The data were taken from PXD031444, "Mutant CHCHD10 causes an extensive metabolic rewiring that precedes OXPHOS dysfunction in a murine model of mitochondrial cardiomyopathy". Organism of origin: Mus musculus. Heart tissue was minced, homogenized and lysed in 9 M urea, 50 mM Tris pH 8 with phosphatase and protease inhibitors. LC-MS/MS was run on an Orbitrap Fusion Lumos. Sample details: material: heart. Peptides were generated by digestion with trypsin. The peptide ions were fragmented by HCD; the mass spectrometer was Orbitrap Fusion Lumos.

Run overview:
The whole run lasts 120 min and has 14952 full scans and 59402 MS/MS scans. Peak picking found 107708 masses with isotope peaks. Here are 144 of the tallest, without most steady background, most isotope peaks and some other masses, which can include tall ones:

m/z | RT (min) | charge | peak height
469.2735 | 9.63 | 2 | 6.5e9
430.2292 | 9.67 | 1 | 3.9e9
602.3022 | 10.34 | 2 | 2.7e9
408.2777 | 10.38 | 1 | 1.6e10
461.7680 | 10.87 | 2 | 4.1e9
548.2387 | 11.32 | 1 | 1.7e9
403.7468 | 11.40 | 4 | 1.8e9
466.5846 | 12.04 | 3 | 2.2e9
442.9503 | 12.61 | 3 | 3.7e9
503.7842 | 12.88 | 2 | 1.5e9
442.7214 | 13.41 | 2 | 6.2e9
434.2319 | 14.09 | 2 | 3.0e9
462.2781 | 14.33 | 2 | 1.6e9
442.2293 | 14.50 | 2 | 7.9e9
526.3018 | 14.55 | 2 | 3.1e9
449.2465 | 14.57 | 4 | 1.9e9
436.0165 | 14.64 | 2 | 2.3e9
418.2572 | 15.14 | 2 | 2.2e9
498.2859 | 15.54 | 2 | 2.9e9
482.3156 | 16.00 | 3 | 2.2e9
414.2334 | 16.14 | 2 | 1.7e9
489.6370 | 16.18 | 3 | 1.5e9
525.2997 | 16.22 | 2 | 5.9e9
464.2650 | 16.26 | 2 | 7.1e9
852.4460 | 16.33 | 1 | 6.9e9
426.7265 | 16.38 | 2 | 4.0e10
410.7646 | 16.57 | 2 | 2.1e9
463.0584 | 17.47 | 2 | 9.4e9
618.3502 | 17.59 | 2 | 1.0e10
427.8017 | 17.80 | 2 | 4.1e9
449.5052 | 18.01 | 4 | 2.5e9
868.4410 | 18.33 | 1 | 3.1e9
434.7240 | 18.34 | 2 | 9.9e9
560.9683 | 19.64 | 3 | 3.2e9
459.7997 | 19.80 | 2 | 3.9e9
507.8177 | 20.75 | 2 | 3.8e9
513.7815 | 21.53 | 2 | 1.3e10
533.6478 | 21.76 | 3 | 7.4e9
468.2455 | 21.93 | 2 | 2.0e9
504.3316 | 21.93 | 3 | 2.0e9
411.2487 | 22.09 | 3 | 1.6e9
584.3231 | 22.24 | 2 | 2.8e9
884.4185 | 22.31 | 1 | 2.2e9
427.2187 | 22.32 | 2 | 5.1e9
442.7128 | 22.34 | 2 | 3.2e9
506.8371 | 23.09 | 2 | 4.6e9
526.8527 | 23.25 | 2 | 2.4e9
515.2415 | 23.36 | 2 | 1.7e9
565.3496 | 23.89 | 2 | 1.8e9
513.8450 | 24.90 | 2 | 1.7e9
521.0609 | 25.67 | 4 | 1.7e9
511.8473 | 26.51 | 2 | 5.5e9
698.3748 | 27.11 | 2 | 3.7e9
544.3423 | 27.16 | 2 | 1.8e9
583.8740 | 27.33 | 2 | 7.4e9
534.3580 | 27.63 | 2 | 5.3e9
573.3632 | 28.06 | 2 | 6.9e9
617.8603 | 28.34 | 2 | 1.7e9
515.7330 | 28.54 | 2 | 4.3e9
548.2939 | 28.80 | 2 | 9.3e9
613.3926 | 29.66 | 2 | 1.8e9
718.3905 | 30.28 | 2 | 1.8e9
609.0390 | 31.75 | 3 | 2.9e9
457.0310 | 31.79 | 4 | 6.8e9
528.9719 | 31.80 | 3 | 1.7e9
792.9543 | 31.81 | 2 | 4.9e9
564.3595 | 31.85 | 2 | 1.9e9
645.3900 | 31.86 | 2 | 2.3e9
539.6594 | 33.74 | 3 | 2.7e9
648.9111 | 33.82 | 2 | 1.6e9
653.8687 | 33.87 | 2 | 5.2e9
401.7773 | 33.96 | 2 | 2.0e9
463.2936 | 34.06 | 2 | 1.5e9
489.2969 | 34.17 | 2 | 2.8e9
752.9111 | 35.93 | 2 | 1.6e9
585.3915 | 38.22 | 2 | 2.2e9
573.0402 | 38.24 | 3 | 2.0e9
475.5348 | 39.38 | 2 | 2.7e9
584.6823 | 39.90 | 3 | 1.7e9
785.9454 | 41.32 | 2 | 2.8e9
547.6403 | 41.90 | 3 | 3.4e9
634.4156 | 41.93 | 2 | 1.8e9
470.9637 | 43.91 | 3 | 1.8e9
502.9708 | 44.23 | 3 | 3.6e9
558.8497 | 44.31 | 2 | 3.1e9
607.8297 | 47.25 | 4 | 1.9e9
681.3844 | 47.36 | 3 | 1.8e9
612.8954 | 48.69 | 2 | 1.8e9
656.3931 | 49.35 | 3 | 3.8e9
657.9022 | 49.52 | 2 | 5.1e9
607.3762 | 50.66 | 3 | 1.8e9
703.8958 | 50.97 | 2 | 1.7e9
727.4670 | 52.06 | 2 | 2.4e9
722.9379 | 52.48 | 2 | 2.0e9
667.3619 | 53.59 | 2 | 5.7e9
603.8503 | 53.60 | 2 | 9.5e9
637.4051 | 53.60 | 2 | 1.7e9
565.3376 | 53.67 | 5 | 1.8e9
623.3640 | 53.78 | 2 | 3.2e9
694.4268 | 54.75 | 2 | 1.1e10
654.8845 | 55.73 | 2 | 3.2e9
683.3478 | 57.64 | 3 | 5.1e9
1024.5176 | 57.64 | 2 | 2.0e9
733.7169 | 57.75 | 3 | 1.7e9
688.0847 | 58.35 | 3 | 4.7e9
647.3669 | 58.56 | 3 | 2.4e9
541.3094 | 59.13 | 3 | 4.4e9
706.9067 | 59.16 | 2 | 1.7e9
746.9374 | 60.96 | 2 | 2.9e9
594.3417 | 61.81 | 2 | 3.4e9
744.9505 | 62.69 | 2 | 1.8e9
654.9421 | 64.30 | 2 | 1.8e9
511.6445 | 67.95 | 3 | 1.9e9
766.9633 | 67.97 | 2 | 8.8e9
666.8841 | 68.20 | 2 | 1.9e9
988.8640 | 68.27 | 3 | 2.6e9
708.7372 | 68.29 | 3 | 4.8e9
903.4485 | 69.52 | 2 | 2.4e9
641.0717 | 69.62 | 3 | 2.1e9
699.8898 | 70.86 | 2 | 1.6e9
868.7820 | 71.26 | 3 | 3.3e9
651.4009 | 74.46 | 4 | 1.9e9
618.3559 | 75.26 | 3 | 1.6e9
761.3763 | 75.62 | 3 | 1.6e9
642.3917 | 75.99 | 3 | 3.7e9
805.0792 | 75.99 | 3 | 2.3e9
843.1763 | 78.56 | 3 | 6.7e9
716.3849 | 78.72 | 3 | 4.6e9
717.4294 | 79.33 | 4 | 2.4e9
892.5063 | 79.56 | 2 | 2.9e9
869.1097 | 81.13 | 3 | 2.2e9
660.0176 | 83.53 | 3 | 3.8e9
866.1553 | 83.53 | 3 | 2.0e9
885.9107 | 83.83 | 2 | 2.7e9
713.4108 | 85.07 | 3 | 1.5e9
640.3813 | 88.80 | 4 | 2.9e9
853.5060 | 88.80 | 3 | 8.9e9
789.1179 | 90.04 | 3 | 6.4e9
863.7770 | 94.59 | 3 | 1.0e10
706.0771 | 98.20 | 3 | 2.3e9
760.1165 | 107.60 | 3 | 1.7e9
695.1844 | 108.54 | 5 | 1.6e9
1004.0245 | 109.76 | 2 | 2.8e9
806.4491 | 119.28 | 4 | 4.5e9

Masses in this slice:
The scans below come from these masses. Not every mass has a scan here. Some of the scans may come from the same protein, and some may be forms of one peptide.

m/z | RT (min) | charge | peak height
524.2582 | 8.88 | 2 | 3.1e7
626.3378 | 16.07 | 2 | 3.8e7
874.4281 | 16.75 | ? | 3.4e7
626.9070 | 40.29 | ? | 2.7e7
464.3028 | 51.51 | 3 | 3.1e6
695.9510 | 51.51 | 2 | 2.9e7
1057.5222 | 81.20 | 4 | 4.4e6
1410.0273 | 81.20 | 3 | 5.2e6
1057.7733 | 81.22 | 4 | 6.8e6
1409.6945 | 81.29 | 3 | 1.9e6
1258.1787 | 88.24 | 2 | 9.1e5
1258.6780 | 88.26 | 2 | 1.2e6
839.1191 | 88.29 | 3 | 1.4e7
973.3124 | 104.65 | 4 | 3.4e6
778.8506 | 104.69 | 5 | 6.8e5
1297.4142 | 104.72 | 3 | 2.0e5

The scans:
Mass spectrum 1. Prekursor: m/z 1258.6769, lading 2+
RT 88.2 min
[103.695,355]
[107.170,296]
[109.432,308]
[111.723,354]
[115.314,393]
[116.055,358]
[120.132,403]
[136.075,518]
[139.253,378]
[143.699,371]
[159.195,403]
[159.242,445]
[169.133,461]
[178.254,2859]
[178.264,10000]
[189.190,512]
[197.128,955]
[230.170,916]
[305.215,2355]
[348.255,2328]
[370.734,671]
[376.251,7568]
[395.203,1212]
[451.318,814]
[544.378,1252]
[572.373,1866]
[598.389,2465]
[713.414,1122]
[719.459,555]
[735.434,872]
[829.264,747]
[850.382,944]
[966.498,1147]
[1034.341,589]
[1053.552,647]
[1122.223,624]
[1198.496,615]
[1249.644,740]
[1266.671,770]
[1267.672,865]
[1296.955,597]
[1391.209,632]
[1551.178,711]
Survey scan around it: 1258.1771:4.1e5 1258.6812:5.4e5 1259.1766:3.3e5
Annotation: y1 +K(tmtpro) (451.318) | y2 +F (598.389) | y3 +D (713.414) | y8 (1266.671) | b1 +(tmtpro)-A (376.251) | b3 +PV (572.373) | b4 +Y (735.434) | b8 (1053.552) | a1 (348.255) | a3 (544.378) | prec-NH3 2+ (1249.644) | imm Y (136.075) | intact tag (305.215) | y8 13C (1267.672)
Best hit: (tmtpro)-APVYSGSSPVSGYFVDFK(tmtpro) isolated at M+1
Estimated probability: 90%
Next best: -
Protein: Myomesin 2 (Myom2, Q14BI5)

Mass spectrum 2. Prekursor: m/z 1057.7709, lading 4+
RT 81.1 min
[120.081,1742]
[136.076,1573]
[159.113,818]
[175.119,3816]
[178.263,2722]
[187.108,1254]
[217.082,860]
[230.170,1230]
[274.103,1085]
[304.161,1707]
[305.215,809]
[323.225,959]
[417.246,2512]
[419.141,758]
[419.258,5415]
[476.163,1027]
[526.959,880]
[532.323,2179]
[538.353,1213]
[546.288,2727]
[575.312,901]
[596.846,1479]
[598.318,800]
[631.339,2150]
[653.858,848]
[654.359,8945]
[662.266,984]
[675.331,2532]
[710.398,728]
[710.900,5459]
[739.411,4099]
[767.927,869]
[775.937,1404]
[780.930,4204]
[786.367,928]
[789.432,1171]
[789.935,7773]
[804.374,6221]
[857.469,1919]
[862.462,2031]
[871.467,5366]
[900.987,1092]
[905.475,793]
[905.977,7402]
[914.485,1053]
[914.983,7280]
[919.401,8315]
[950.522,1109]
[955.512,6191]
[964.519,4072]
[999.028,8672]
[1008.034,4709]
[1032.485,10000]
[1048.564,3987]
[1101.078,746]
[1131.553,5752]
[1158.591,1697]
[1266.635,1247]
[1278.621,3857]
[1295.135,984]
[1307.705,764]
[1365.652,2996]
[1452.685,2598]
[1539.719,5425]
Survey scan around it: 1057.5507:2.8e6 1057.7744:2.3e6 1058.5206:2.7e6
Annotation: y1 +R (175.119) | y2 +E (304.161) | y3 +L (417.246) | y4 +E (546.288) | y5 +E (675.331) | y6 +E (804.374) | y7 +D (919.401) | y8 +L (1032.485) | y9 +V (1131.553) | y10 +F (1278.621) | y11 +S (1365.652) | y12 +S (1452.685) | y13 +S (1539.719) | b1 +(tmtpro)-N (419.258) | b3 +PD (631.339) | b4 2+ +K(tmtpro) (532.323) | b5 2+ +E (596.846) | b6 +D (1307.705) | b6 2+ (654.359) | b7 2+ +L (710.900) | b8 2+ +G (739.411) | b9 2+ +T (789.935) | b10 2+ +Y (871.467) | b11 2+ +S (914.983) | b12 2+ +V (964.519) | b13 2+ +S (1008.034) | b15 2+ +VS (1101.078) | b16 2+ +D (1158.591) | b18 2+ +TD (1266.635) | b19 2+ +G (1295.135) | y6-H2O (786.367) | b9-H2O 2+ (780.930) | b10-H2O 2+ (862.462) | b11-H2O 2+ (905.977) | b12-H2O 2+ (955.512) | b13-H2O 2+ (999.028) | b14-H2O 2+ (1048.564) | int SV-CO (159.113) | int SV (187.108) | int DT (217.082) | int TDG (274.103) | int SDTD (419.141) | imm F (120.081) | imm Y (136.076) | intact tag (305.215)
Best hit: (tmtpro)-NPDK(tmtpro)EDLGTYSVSVSDTDGVSSSFVLDEEELER isolated at M+1
Estimated probability: 50%
Next best: (tmtpro)-NPDK(tmtpro)EDIGTYSVSVSDTDGVSSSFVLDEEELER isolated at M+1 50%
Leucine and isoleucine cannot be told apart here.
Protein: Myomesin 2 (Myom2, Q14BI5)

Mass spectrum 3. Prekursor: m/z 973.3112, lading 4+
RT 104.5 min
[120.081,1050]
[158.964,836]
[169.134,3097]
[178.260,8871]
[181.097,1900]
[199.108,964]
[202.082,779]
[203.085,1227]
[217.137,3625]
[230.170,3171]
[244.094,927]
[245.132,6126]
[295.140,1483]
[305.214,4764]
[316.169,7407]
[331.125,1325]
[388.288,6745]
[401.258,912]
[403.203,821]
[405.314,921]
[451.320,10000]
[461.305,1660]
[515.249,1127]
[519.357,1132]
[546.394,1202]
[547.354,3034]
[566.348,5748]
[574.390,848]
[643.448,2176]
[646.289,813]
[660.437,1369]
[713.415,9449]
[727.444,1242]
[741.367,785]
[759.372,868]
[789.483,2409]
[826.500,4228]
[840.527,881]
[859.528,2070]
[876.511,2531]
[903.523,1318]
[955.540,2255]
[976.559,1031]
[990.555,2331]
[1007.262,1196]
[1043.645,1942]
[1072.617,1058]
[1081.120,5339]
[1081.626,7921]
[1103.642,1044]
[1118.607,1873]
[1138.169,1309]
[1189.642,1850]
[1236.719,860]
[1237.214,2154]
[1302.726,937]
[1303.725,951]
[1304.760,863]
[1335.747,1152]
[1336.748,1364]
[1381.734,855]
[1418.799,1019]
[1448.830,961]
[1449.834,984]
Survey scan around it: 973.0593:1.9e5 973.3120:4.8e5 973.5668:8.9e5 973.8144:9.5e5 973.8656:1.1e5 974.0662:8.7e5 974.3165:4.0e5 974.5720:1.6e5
Annotation: y1 +K(tmtpro) (451.320) | y2 +D (566.348) | y3 +F (713.415) | y4 +I (826.500) | y5 +E (955.540) | y6 +Y (1118.607) | y7 +A (1189.642) | y8 +L (1302.726) | y13 2+ (1081.120) | y16 2+ +PTI (1236.719) | b2 +LM (245.132) | b3 +A (316.169) | b7 (759.372) | b9 +IK(tmtpro) (1304.760) | b10 +N (1418.799) | y13-NH3 2+ (1072.617) | b7-H2O (741.367) | a2 (217.137) | int PT-H2O (181.097) | int PT (199.108) | int SN (202.082) | int MA (203.085) | int NE (244.094) | int SNE (331.125) | int MALS (403.203) | int K(tmtpro)N-CO (519.357) | int IK(tmtpro) (546.394) | int K(tmtpro)N (547.354) | int PLK(tmtpro) (643.448) | int IK(tmtpro)N (660.437) | int NEIK(tmtpro) (789.483) | imm F (120.081) | intact tag (305.214) | y13 2+ 13C (1081.626) | y16 2+ 13C (1237.214) | y8 13C (1303.725)
Best hit: LMALSNEIK(tmtpro)NPTIPLK(tmtpro)SELAYEIFDK(tmtpro)
Estimated probability: 99%
Next best: -
Protein: Myomesin 2 (Myom2, Q14BI5)

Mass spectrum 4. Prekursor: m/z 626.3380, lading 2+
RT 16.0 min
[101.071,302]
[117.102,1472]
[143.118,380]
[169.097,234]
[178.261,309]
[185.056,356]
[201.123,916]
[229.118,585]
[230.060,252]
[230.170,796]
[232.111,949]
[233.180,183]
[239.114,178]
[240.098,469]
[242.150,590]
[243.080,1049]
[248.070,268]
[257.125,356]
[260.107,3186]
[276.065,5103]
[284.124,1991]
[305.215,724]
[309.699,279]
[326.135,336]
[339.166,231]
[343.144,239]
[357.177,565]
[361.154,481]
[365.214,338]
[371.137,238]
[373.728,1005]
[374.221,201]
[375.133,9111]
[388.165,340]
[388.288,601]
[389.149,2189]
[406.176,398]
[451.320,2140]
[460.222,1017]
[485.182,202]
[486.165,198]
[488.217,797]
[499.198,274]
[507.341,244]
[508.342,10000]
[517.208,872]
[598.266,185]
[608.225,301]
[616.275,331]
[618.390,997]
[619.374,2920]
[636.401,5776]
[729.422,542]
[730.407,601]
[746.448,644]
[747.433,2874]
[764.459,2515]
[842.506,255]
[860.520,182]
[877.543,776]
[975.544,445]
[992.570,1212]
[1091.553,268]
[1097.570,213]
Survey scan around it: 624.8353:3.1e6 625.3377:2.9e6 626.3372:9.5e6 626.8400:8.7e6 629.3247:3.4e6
Annotation: y1 +K(tmtpro) (451.320) | y2 +G (508.342) | y3 +Q (636.401) | y4 +Q (764.459) | y5 +L (877.543) | y6 +D (992.570) | b2 +VC(cam) (260.107) | b3 +D (375.133) | b4 +L (488.217) | b5 +Q (616.275) | y3-H2O (618.390) | y3-NH3 (619.374) | y4-H2O (746.448) | y4-NH3 (747.433) | y4-NH3 2+ (374.221) | y5-NH3 (860.520) | y6-NH3 (975.544) | b5-H2O (598.266) | a2 (232.111) | a4 (460.222) | int DL-CO (201.123) | int DL (229.118) | int LQ (242.150) | int C(cam)D-CO (248.070) | int QQ (257.125) | int C(cam)D (276.065) | int DLQ (357.177) | int C(cam)DL (389.149) | int C(cam)DLQ (517.208) | imm Q (101.071) | intact tag (305.215)
Best hit: VC(cam)DLQQGK(tmtpro)
Estimated probability: 99%
Next best: -
Protein: Myomesin 2 (Myom2, Q14BI5)

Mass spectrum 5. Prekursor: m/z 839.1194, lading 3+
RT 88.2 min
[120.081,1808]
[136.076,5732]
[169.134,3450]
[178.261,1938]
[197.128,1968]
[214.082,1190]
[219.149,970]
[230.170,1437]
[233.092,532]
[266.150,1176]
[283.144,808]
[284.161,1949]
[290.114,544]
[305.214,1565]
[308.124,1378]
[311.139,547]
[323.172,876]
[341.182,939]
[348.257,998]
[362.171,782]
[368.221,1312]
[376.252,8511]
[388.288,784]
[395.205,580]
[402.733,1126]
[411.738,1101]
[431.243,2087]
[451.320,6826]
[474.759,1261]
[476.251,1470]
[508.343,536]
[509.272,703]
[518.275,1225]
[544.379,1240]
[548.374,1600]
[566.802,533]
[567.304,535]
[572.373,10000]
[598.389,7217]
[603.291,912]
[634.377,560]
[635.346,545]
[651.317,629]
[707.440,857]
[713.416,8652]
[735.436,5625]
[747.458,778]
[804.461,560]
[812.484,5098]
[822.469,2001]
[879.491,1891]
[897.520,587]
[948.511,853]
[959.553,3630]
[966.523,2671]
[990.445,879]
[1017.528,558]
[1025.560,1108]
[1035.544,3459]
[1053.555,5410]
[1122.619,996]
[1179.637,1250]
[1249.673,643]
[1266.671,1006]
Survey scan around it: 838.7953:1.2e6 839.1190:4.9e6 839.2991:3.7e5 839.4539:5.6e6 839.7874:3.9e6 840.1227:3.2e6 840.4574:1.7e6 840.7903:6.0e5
Annotation: y1 +K(tmtpro) (451.320) | y2 +F (598.389) | y3 +D (713.416) | y4 +V (812.484) | y5 +F (959.553) | y6 +Y (1122.619) | y7 +G (1179.637) | y8 +S (1266.671) | b1 +(tmtpro)-A (376.252) | b3 +PV (572.373) | b4 +Y (735.436) | b5 +S (822.469) | b6 +G (879.491) | b7 +S (966.523) | b8 +S (1053.555) | b10 +PV (1249.673) | b5-H2O (804.461) | b7-H2O (948.511) | b8-H2O (1035.544) | a1 (348.257) | a3 (544.379) | a4 (707.440) | a8 (1025.560) | int PV-CO (169.134) | int PV (197.128) | int SPV-H2O (266.150) | int YF-CO (283.144) | int SPV (284.161) | int YSG-H2O (290.114) | int YSG (308.124) | int YF (311.139) | int PVSG (341.182) | int FVD (362.171) | int PVSGYF (651.317) | imm F (120.081) | imm Y (136.076) | intact tag (305.214)
Best hit: (tmtpro)-APVYSGSSPVSGYFVDFK(tmtpro)
Estimated probability: 99%
Next best: -
Protein: Myomesin 2 (Myom2, Q14BI5)

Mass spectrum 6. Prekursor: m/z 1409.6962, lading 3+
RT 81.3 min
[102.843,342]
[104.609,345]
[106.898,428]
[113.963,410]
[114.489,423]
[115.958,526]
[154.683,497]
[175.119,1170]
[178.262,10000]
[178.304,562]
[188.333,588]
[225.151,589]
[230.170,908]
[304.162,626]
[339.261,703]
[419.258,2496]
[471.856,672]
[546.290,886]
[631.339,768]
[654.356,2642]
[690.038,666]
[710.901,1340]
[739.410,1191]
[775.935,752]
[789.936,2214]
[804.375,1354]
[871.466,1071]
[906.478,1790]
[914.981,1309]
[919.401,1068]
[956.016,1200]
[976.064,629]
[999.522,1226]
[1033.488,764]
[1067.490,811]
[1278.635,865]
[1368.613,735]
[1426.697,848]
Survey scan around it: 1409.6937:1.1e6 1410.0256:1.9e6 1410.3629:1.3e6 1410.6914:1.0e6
Annotation: y1 +R (175.119) | y2 +E (304.162) | y4 +EL (546.290) | y6 +EE (804.375) | y7 +D (919.401) | b1 +(tmtpro)-N (419.258) | b3 +PD (631.339) | b6 2+ +K(tmtpro)ED (654.356) | b7 2+ +L (710.901) | b8 2+ +G (739.410) | b9 2+ +T (789.936) | b10 2+ +Y (871.466) | b11 2+ +S (914.981) | b11-NH3 2+ (906.478) | b13-NH3 2+ (999.522)
Best hit: (tmtpro)-NPDK(tmtpro)EDLGTYSVSVSDTDGVSSSFVLDEEELER
Estimated probability: 45%
Next best: (tmtpro)-NPDK(tmtpro)EDIGTYSVSVSDTDGVSSSFVLDEEELER 45%
Leucine and isoleucine cannot be told apart here.
Protein: Myomesin 2 (Myom2, Q14BI5)

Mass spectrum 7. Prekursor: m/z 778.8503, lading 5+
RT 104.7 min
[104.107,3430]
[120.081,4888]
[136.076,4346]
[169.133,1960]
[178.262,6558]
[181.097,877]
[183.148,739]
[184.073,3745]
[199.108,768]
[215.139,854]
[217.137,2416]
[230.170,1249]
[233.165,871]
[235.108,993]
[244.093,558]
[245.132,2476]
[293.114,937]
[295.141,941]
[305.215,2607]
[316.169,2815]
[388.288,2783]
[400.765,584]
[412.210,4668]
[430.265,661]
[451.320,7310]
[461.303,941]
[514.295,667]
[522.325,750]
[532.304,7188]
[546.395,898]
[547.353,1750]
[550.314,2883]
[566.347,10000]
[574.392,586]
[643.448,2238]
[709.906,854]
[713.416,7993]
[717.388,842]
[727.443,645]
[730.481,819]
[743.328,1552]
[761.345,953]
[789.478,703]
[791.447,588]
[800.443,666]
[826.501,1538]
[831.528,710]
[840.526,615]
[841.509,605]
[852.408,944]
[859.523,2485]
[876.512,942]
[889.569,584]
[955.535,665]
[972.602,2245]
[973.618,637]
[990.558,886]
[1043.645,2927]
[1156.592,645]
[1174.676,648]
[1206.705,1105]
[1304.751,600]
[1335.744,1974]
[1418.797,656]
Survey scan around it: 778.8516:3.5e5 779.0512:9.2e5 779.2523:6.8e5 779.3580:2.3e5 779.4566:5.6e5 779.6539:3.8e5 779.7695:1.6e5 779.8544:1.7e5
Same neutral mass as scan 3, in a different charge state and at about the same time. The peaks in common include that scan's b3, b9, b10, y1, y2, y3, y4 and y5.
Annotation: y1 +K(tmtpro) (451.320) | y2 +D (566.347) | y3 +F (713.416) | y4 +I (826.501) | y5 +E (955.535) | b2 +LM (245.132) | b3 +A (316.169) | b9 (1304.751) | b10 +N (1418.797) | b10 2+ (709.906) | b12-NH3 2+ (800.443) | a2 (217.137) | int PTIPL (522.325) | int PLK(tmtpro) (643.448) | int PLK(tmtpro)S (730.481) | int NEIK(tmtpro) (789.478) | int PLK(tmtpro)SE (859.523) | int PLK(tmtpro)SEL (972.602) | imm F (120.081) | imm Y (136.076) | intact tag (305.215)
Best hit: LMALSNEIK(tmtpro)NPTIPLK(tmtpro)SELAYEIFDK(tmtpro)
Estimated probability: 90%
Next best: -
Protein: Myomesin 2 (Myom2, Q14BI5)

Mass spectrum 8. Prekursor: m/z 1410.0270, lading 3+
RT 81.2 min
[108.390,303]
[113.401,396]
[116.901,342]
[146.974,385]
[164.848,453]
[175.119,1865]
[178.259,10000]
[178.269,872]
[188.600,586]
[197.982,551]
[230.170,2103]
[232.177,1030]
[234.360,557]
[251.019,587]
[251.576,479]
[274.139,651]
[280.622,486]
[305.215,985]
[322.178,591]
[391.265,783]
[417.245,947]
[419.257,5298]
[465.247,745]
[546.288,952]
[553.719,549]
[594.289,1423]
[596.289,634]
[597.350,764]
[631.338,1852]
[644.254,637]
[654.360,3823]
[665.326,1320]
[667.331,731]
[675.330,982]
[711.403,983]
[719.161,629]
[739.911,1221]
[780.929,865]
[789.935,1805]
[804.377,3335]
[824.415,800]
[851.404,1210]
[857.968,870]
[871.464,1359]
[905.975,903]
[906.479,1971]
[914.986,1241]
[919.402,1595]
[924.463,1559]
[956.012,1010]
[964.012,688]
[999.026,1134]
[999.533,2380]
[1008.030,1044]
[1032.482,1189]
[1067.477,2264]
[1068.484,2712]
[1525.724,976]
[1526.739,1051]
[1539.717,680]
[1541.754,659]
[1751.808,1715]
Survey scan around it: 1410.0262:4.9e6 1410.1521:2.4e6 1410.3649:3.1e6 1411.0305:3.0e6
Annotation: y1 +R (175.119) | y3 +LE (417.245) | y4 +E (546.288) | y5 +E (675.330) | y6 +E (804.377) | y7 +D (919.402) | y8 +L (1032.482) | y13 (1539.717) | b1 +(tmtpro)-N (419.257) | b3 +PD (631.338) | b6 2+ +K(tmtpro)ED (654.360) | b9 2+ +LGT (789.935) | b10 2+ +Y (871.464) | b11 2+ +S (914.986) | b13 2+ +VS (1008.030) | b9-H2O 2+ (780.929) | b11-H2O 2+ (905.975) | b12-NH3 2+ (956.012) | b13-H2O 2+ (999.026) | a1 (391.265) | int SVS (274.139) | intact tag (305.215) | b11-H2O 2+ 13C (906.479) | b13-H2O 2+ 13C (999.533)
Best hit: (tmtpro)-NPDK(tmtpro)EDLGTYSVSVSDTDGVSSSFVLDEEELER isolated at M+1
Estimated probability: 45%
Next best: (tmtpro)-NPDK(tmtpro)EDIGTYSVSVSDTDGVSSSFVLDEEELER isolated at M+1 45%
Leucine and isoleucine cannot be told apart here.
Protein: Myomesin 2 (Myom2, Q14BI5)

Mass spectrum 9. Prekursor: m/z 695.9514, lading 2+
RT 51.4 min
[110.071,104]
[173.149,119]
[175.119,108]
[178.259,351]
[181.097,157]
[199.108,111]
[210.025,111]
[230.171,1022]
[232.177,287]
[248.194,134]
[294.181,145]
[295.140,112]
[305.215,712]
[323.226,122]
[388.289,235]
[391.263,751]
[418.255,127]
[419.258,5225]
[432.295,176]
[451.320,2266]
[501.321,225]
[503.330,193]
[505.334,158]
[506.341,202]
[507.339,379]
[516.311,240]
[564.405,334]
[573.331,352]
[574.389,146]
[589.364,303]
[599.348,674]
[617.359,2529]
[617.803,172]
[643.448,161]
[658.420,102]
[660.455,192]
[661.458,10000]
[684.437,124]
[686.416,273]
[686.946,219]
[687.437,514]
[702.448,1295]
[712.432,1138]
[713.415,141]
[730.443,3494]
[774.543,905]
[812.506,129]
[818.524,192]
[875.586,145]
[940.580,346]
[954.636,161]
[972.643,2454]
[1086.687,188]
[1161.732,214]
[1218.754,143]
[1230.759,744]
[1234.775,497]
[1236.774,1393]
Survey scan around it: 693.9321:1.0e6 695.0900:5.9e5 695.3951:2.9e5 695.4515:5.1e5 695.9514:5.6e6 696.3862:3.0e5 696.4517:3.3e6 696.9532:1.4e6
Annotation: y1 +K(tmtpro) (451.320) | y2 +L (564.405) | y3 +P (661.458) | y4 +I (774.543) | y5 +T (875.586) | y6 +P (972.643) | b1 +(tmtpro)-N (419.258) | b2 +P (516.311) | b3 +T (617.359) | b4 +I (730.443) | b6 +PL (940.580) | y3-H2O (643.448) | y6-H2O (954.636) | b3-H2O (599.348) | b4-H2O (712.432) | b4-NH3 (713.415) | a1 (391.263) | a3 (589.364) | a4 (702.448) | prec-H2O 2+ (686.946) | prec-NH3 2+ (687.437) | int PT-H2O (181.097) | int PT (199.108) | intact tag (305.215)
Best hit: (tmtpro)-NPTIPLK(tmtpro)
Estimated probability: 99%
Next best: -
Protein: Myomesin 2 (Myom2, Q14BI5)

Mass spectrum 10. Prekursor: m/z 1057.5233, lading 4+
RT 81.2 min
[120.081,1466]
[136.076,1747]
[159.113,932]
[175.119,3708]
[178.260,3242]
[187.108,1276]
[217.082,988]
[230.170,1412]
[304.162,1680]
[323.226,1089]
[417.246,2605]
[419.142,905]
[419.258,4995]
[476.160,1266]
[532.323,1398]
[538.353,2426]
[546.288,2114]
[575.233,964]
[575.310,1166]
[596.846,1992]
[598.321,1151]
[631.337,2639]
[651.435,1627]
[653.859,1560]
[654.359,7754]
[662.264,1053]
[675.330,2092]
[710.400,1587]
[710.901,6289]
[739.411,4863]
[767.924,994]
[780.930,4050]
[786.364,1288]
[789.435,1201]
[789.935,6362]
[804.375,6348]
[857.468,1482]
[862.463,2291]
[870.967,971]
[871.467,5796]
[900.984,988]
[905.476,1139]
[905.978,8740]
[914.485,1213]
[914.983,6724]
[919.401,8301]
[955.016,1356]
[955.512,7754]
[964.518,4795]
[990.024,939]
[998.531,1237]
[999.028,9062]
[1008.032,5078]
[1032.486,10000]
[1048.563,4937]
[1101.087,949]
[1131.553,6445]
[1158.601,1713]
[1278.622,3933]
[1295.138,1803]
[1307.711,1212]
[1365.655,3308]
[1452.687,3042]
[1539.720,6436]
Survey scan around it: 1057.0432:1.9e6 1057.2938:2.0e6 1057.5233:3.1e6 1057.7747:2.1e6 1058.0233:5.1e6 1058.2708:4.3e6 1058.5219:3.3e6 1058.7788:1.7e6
Annotation: y1 +R (175.119) | y2 +E (304.162) | y3 +L (417.246) | y4 +E (546.288) | y5 +E (675.330) | y6 +E (804.375) | y7 +D (919.401) | y8 +L (1032.486) | y9 +V (1131.553) | y10 +F (1278.622) | y11 +S (1365.655) | y12 +S (1452.687) | y13 +S (1539.720) | b1 +(tmtpro)-N (419.258) | b3 +PD (631.337) | b4 2+ +K(tmtpro) (532.323) | b5 2+ +E (596.846) | b6 +D (1307.711) | b6 2+ (654.359) | b7 2+ +L (710.901) | b8 2+ +G (739.411) | b9 2+ +T (789.935) | b10 2+ +Y (871.467) | b11 2+ +S (914.983) | b12 2+ +V (964.518) | b13 2+ +S (1008.032) | b15 2+ +VS (1101.087) | b16 2+ +D (1158.601) | b19 2+ +TDG (1295.138) | y6-H2O (786.364) | b9-H2O 2+ (780.930) | b10-H2O 2+ (862.463) | b11-H2O 2+ (905.978) | b12-H2O 2+ (955.512) | b13-H2O 2+ (999.028) | b14-H2O 2+ (1048.563) | int SV-CO (159.113) | int SV (187.108) | int DT (217.082) | int SDTD (419.142) | imm F (120.081) | imm Y (136.076)
Best hit: (tmtpro)-NPDK(tmtpro)EDLGTYSVSVSDTDGVSSSFVLDEEELER
Estimated probability: 50%
Next best: (tmtpro)-NPDK(tmtpro)EDIGTYSVSVSDTDGVSSSFVLDEEELER 50%
Leucine and isoleucine cannot be told apart here.
Protein: Myomesin 2 (Myom2, Q14BI5)

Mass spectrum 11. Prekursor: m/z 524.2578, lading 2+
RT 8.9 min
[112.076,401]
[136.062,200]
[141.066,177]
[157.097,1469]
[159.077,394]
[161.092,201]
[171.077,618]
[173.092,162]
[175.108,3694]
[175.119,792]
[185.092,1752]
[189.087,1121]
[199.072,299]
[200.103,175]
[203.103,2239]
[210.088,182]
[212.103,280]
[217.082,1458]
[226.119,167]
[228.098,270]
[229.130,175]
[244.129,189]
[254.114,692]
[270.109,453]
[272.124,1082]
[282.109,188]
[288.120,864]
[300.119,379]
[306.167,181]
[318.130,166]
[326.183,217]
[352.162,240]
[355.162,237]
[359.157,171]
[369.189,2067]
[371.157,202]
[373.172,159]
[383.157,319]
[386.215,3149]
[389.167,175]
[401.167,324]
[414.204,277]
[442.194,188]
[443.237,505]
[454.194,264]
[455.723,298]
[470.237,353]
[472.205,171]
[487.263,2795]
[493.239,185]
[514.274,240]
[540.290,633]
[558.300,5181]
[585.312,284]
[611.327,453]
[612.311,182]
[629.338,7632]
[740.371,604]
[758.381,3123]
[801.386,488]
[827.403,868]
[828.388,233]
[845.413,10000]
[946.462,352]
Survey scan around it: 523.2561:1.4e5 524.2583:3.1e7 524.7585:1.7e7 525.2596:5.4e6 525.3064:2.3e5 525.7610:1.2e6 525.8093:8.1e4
Annotation: y1 +R (175.119) | y3 +PN (386.215) | y4 +T (487.263) | y5 +A (558.300) | y6 +A (629.338) | y7 +E (758.381) | y8 +S (845.413) | y9 +T (946.462) | b2 +TT (203.103) | y3-NH3 (369.189) | y4-NH3 (470.237) | y5-H2O (540.290) | y6-H2O (611.327) | y6-NH3 (612.311) | y6-H2O 2+ (306.167) | y7-H2O (740.371) | y8-H2O (827.403) | y8-NH3 (828.388) | y8-H2O 2+ (414.204) | b2-H2O (185.092) | b3-H2O (272.124) | b4-H2O (401.167) | b5-H2O (472.205) | a2 (175.108) | int TS-CO (161.092) | int TS-H2O (171.077) | int AT (173.092) | int TS (189.087) | int SE-H2O (199.072) | int PN (212.103) | int SE (217.082) | int AAT-H2O (226.119) | int AAT (244.129) | int SEA-H2O (270.109) | int SEA (288.120) | int TSE-H2O (300.119) | int TSE (318.130) | int SEAA (359.157) | int EAAT (373.172) | int TSEA (389.167)
Best hit: TTSEAATPNR
Estimated probability: 99%
Next best: -
Protein: Myomesin 2 (Myom2, Q14BI5)

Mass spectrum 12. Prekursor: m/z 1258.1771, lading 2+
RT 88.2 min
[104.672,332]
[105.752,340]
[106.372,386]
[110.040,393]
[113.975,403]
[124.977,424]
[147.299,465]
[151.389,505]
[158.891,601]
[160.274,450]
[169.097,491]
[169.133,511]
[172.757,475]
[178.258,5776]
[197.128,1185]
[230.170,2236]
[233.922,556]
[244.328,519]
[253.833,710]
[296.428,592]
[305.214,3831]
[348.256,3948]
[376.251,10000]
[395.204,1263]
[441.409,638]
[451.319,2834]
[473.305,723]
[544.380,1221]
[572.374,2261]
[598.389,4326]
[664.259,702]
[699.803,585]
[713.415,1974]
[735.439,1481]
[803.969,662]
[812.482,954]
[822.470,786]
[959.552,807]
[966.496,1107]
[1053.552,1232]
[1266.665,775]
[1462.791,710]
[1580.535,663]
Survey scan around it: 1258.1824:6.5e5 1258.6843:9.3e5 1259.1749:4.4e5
Same neutral mass as scan 5, in a different charge state and at about the same time. Shared peaks include scan 5's b5, b8, y1, y2, y3, y4, y5 and y8.
Annotation: y1 +K(tmtpro) (451.319) | y2 +F (598.389) | y3 +D (713.415) | y4 +V (812.482) | y5 +F (959.552) | y8 +SGY (1266.665) | y10 +PV (1462.791) | b1 +(tmtpro)-A (376.251) | b2 +P (473.305) | b3 +V (572.374) | b4 +Y (735.439) | b5 +S (822.470) | b8 +GSS (1053.552) | a1 (348.256) | a3 (544.380) | int PV-CO (169.133) | int PV (197.128) | intact tag (305.214)
Best hit: (tmtpro)-APVYSGSSPVSGYFVDFK(tmtpro)
Estimated probability: 99%
Next best: -
Protein: Myomesin 2 (Myom2, Q14BI5)

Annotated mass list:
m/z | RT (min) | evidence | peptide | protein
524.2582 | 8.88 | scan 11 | TTSEAATPNR | Myom2
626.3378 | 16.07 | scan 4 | VC(cam)DLQQGK(tmtpro) | Myom2
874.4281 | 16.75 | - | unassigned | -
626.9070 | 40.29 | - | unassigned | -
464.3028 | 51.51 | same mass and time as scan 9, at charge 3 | (tmtpro)-NPTIPLK(tmtpro) | Myom2
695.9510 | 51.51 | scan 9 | (tmtpro)-NPTIPLK(tmtpro) | Myom2
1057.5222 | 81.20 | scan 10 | (tmtpro)-NPDK(tmtpro)EDLGTYSVSVSDTDGVSSSFVLDEEELER (I or L uncertain) | Myom2
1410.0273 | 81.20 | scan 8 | (tmtpro)-NPDK(tmtpro)EDLGTYSVSVSDTDGVSSSFVLDEEELER isolated at M+1 (I or L uncertain) | Myom2
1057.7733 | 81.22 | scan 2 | (tmtpro)-NPDK(tmtpro)EDLGTYSVSVSDTDGVSSSFVLDEEELER isolated at M+1 (I or L uncertain) | Myom2
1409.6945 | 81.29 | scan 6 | (tmtpro)-NPDK(tmtpro)EDLGTYSVSVSDTDGVSSSFVLDEEELER (I or L uncertain) | Myom2
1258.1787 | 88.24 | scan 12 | (tmtpro)-APVYSGSSPVSGYFVDFK(tmtpro) | Myom2
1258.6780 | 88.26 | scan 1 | (tmtpro)-APVYSGSSPVSGYFVDFK(tmtpro) isolated at M+1 | Myom2
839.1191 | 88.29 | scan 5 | (tmtpro)-APVYSGSSPVSGYFVDFK(tmtpro) | Myom2
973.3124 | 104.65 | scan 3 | LMALSNEIK(tmtpro)NPTIPLK(tmtpro)SELAYEIFDK(tmtpro) | Myom2
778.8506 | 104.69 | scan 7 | LMALSNEIK(tmtpro)NPTIPLK(tmtpro)SELAYEIFDK(tmtpro) | Myom2
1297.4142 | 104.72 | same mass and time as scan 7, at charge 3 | LMALSNEIK(tmtpro)NPTIPLK(tmtpro)SELAYEIFDK(tmtpro) | Myom2

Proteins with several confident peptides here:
- Scans 1, 2, 3, 4, 5, 6, 7, 8, 9, 10, 11 and 12: 6 peptides of Myomesin 2 (Myom2, Q14BI5). These scans cover residues 835-852, 861-870, 874-881 and 971-1029 of its 1463 residues.